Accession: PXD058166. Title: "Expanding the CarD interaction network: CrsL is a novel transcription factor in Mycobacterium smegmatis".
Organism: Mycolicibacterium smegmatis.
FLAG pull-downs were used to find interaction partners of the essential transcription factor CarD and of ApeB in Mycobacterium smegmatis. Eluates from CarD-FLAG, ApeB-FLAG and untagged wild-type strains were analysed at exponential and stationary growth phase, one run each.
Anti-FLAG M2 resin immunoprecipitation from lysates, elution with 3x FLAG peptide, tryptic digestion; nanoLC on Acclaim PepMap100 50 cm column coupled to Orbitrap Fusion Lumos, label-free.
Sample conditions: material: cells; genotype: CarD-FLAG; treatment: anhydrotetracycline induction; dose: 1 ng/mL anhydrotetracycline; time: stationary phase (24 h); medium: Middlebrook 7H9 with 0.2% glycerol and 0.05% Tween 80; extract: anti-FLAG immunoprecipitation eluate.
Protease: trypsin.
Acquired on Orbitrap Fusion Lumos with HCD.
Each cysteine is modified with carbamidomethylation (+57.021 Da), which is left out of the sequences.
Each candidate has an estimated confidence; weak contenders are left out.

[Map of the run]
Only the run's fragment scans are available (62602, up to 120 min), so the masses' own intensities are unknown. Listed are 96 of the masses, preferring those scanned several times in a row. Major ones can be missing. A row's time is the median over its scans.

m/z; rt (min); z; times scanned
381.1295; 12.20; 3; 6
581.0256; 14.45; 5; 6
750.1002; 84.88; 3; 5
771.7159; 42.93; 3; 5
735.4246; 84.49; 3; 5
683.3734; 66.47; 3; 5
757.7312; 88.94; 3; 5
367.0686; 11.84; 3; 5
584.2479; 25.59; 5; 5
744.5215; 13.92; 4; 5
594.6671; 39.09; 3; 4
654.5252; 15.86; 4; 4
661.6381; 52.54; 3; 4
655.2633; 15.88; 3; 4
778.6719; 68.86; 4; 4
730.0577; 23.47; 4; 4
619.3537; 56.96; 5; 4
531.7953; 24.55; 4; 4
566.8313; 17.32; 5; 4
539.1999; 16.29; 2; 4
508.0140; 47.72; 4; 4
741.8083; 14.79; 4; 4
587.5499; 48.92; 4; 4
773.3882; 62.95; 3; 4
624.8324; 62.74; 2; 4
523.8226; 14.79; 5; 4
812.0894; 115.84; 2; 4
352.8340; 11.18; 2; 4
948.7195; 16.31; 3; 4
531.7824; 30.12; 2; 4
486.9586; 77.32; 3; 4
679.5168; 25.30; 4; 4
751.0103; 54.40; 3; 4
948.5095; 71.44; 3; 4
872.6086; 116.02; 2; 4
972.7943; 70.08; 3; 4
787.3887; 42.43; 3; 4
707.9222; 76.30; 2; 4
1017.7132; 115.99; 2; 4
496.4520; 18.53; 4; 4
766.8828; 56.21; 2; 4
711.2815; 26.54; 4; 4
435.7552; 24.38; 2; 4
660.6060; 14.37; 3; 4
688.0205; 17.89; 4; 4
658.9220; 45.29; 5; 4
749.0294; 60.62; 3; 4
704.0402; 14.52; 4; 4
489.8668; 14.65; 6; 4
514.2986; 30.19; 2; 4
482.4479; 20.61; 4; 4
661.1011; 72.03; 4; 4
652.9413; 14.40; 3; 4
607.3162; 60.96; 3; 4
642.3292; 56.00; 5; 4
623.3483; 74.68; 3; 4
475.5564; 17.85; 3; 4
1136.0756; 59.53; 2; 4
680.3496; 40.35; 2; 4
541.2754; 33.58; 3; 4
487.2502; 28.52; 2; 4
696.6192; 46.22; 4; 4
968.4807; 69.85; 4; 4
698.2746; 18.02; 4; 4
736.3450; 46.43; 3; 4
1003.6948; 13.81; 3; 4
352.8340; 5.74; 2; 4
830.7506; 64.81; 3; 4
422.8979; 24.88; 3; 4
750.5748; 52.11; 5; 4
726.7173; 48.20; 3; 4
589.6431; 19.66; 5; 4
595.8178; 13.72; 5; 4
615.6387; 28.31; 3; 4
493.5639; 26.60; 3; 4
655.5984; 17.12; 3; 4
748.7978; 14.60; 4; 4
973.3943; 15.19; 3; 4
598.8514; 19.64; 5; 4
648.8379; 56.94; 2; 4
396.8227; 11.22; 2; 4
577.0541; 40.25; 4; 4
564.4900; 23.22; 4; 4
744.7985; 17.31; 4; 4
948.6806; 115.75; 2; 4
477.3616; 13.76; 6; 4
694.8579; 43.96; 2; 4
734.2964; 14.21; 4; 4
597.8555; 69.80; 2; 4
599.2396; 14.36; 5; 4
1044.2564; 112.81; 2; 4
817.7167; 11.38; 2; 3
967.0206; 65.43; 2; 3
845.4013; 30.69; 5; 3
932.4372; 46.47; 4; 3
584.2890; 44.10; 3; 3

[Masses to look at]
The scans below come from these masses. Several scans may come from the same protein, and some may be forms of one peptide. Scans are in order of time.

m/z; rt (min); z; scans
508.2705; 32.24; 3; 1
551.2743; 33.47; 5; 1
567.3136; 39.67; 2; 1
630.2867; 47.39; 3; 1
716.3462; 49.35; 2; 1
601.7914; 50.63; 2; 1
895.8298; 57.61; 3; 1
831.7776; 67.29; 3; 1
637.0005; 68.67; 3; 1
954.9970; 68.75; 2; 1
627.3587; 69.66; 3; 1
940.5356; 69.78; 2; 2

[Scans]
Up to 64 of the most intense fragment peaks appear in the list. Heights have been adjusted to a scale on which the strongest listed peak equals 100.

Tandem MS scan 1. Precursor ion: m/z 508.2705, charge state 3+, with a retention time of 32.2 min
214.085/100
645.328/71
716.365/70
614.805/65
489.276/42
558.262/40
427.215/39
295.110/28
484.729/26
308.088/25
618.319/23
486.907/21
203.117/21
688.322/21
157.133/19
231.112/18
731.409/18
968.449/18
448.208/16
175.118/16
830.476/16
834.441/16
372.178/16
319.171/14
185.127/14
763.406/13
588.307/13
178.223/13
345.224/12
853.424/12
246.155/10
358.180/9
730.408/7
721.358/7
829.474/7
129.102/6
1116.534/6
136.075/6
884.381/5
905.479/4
Explained peaks: 175.118 is y1; 319.171 is y3; 489.276 is y5; 618.319 is y6; 763.406 is b8; 834.441 is b9; 905.479 is b10
Best candidate: GDAHVAVLAAEGISGR
Chance of being right: 0.90
Likely interfering peptide: FM(ox)IFDHAGNEVAR/3 at m/z 508.24, with 246.155 is y2; 295.110 is b2; 345.224 is y3; 588.307 is y5; 645.328 is y6; 716.365 is y7; 853.424 is y8; 968.449 is y9

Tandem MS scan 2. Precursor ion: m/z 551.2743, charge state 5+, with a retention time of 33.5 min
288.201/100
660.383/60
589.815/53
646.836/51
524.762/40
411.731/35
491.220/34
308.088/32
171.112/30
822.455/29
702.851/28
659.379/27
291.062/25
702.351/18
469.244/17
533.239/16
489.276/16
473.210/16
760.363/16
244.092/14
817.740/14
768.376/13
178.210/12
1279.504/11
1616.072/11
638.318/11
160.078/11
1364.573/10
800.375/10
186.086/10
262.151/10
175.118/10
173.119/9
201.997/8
Explained peaks: 175.118 is y1; 288.201 is y2; 822.455 is y7; 411.731 is y7^2; 469.244 is y8^2; 589.815 is y10^2; 646.836 is y11^2; 768.376 is y13^2; 817.740 is y21^3; 171.112 is b2; 524.762 is y9-NH3^2; 638.318 is y11-NH3^2; 702.351 is y12-NH3^2; 244.092 is internal QD; 473.210 is internal HAYT; 702.851 is y12-NH3^2 isotope
Best candidate: GLMTTIHAYTQDQNLQDGPHKDLR
Chance of being right: 0.90

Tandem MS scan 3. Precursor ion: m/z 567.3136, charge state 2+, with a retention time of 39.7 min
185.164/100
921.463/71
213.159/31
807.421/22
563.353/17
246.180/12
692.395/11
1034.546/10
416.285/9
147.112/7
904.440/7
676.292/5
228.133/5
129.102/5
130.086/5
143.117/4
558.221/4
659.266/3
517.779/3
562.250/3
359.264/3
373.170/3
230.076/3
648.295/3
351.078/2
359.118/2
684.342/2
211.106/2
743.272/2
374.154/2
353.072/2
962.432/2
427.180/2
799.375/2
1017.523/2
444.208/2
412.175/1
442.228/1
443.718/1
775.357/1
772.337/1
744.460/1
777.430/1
Explained peaks: 147.112 is y1; 246.180 is y2; 359.264 is y3; 416.285 is y4; 563.353 is y5; 692.395 is y6; 807.421 is y7; 921.463 is y8; 1034.546 is y9; 517.779 is y9^2; 213.159 is b2; 442.228 is b4; 775.357 is b7; 129.102 is y1-H2O; 130.086 is y1-NH3; 904.440 is y8-NH3; 1017.523 is y9-NH3; 185.164 is a2; 228.133 is internal LN; 230.076 is internal ND; 359.118 is internal NDE
Best candidate: VLNDEFGIVK
Chance of being right: 0.99

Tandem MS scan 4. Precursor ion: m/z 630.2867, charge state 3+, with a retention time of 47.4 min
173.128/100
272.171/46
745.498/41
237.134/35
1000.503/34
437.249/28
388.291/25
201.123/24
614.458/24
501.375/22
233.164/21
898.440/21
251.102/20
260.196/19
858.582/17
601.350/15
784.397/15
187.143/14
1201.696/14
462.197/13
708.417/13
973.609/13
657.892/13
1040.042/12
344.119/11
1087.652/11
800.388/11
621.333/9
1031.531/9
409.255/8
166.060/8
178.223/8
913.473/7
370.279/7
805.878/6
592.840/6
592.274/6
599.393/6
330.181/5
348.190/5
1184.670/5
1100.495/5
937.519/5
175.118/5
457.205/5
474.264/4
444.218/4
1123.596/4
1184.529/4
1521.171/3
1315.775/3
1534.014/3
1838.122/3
Explained peaks: 175.118 is y1; 474.264 is y4; 937.519 is y8; 1123.596 is y9; 805.878 is y13^2; 251.102 is a2
Best candidate: DYDDEQWNLHVDALR
Chance of being right: 0.90
Likely interfering peptide: SIVHPSYNSNTLNNDIMLIKLK/4 at m/z 629.34, with 201.123 is b2; 260.196 is y2; 388.291 is y3; 437.249 is b4; 501.375 is y4; 614.458 is y5; 621.333 is b6; 745.498 is y6; 784.397 is b7; 858.582 is y7; 898.440 is b8; 973.609 is y8; 1087.652 is y9; 1201.696 is y10

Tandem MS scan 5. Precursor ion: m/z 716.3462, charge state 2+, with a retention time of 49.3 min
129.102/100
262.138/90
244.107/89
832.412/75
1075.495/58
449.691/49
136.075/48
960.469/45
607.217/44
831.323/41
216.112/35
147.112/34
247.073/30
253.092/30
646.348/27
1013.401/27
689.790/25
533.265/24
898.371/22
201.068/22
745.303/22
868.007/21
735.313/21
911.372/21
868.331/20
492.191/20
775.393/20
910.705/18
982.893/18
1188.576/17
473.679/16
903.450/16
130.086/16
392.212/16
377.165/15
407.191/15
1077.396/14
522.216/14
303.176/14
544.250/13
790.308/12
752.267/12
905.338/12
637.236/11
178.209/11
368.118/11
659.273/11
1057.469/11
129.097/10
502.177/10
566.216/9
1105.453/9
Explained peaks: 303.176 is y3; 533.265 is y5; 646.348 is y6; 775.393 is y7; 832.412 is y8; 903.450 is y9; 960.469 is y10; 1075.495 is y11; 1188.576 is y12; 244.107 is b2; 216.112 is a2
Best candidate: GWLDGAGELTEAGR
Chance of being right: 0.99

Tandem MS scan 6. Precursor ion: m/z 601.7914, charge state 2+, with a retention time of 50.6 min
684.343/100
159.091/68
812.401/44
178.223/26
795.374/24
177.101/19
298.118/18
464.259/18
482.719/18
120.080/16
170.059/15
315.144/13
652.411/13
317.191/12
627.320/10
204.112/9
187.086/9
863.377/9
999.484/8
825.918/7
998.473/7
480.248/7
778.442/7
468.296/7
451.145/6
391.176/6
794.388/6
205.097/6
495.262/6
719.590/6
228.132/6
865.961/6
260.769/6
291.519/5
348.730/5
Explained peaks: 317.191 is y3; 464.259 is y4; 627.320 is y5; 684.343 is y6; 812.401 is y7; 998.473 is y8; 205.097 is b2; 391.176 is b3; 795.374 is y7-NH3; 187.086 is b2-H2O; 177.101 is a2; 315.144 is internal WQ; 120.080 is immonium F; 159.091 is immonium W; 999.484 is y8 isotope
Best candidate: GFWQGYFAAR
Chance of being right: 0.99

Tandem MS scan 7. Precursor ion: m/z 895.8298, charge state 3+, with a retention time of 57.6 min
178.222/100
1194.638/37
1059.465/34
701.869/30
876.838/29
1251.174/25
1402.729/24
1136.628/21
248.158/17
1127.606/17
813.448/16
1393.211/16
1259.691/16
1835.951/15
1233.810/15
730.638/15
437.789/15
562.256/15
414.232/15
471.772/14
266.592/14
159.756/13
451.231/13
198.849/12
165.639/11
Explained peaks: 1402.729 is y14; 701.869 is y14^2; 1136.628 is y22^2; 414.232 is b4; 813.448 is b16^2
Best candidate: GKLDGYALRVPIPTGSVTDLTAELAK
Chance of being right: 0.60

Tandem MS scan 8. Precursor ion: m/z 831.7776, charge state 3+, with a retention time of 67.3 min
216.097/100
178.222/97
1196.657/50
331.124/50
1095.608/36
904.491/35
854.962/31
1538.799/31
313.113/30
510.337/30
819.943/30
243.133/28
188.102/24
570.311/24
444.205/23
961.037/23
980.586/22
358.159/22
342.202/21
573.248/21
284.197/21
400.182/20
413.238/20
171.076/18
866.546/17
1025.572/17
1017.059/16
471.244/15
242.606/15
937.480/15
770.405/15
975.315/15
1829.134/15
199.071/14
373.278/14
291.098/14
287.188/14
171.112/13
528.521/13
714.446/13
Explained peaks: 373.278 is y3; 510.337 is y4; 866.546 is y8; 980.586 is y9; 1095.608 is y10; 1196.657 is y11; 1538.799 is y14; 854.962 is y16^2; 904.491 is y17^2; 961.037 is y18^2; 216.097 is b2; 331.124 is b3; 444.205 is b4; 573.248 is b5; 199.071 is b2-NH3; 313.113 is b3-H2O; 188.102 is a2; 171.112 is internal VA; 243.133 is internal IE; 284.197 is internal IVA; 342.202 is internal EIV; 358.159 is internal DIE; 400.182 is internal AVND; 413.238 is internal EIVA; 471.244 is internal DIEI
Best candidate: NTDIEIVAVNDLTDNATLAHLLK
Chance of being right: 0.99

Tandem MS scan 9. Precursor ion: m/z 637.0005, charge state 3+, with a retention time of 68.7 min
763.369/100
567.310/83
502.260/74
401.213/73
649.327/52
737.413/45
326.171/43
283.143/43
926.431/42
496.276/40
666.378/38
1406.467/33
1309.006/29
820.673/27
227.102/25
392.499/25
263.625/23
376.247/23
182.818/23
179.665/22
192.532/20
Explained peaks: 401.213 is y3; 502.260 is y4; 649.327 is y5; 763.369 is y6; 926.431 is y7; 496.276 is b5; 666.378 is b7; 737.413 is b8; 227.102 is internal PE; 326.171 is internal PEV; 567.310 is internal PEVVAA
Best candidate: VAPEVVAAVFYNFTPER
Chance of being right: 0.99

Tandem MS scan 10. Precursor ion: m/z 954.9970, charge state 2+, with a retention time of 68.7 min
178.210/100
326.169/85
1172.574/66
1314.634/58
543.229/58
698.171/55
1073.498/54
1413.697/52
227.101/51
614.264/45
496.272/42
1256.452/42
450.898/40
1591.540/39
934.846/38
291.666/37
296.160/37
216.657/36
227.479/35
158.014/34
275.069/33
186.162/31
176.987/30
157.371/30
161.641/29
Explained peaks: 1073.498 is y8; 1172.574 is y9; 1314.634 is y11; 1413.697 is y12; 496.272 is b5; 326.169 is internal PEV
Best candidate: VAPEVVAAVFYNFTPER
Chance of being right: 0.90

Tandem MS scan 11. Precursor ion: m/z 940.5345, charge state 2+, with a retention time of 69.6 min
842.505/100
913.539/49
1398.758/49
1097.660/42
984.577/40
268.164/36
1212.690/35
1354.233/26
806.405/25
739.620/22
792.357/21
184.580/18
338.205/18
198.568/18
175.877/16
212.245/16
Explained peaks: 842.505 is y8; 913.539 is y9; 984.577 is y10; 1097.660 is y11; 1212.690 is y12; 1398.758 is y13; 268.164 is internal PAV
Best candidate: TLPAVWDLAAPSTVLAVR
Chance of being right: 0.90

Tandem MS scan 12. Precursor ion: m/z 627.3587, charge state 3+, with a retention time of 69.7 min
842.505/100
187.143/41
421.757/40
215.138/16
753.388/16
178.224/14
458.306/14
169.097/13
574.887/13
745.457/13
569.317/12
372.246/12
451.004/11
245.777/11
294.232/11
Explained peaks: 458.306 is y4; 745.457 is y7; 842.505 is y8; 421.757 is y8^2; 215.138 is b2; 187.143 is a2; 169.097 is internal PA
Best candidate: TLPAVWDLAAPSTVLAVR
Chance of being right: 0.60

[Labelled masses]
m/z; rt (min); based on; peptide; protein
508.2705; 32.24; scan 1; GDAHVAVLAAEGISGR; SalK (A0QXC6)
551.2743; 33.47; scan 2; GLMTTIHAYTQDQNLQDGPHKDLR; gapA
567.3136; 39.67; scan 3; VLNDEFGIVK; gapA
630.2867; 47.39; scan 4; DYDDEQWNLHVDALR; SalK (A0QXC6)
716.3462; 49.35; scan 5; GWLDGAGELTEAGR; SalK (A0QXC6)
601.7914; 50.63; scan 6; GFWQGYFAAR; SalK (A0QXC6)
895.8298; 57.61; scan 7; GKLDGYALRVPIPTGSVTDLTAELAK (uncertain); gapA, if the peptide is right
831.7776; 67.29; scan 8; NTDIEIVAVNDLTDNATLAHLLK; gapA
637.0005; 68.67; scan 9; VAPEVVAAVFYNFTPER; SalK (A0QXC6)
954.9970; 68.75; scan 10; VAPEVVAAVFYNFTPER; SalK (A0QXC6)
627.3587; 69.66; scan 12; TLPAVWDLAAPSTVLAVR (uncertain); SalK (A0QXC6), if the peptide is right
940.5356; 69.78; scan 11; TLPAVWDLAAPSTVLAVR; SalK (A0QXC6)

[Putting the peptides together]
- Scans 1, 4, 5, 6, 9, 10 and 11: 6 peptides of SalK (MSMEG_3253, A0QXC6). These scans cover residues 39-48, 55-71, 75-92, 161-176, 198-212 and 215-228 of its 295 residues. Scan 12 may belong here too.
- Scans 2, 3 and 8: 3 peptides of Glyceraldehyde-3-phosphate dehydrogenase (gapA, A0QWW2). These scans cover residues 30-52 and 170-203 of its 340 residues. Scan 7 may belong here too.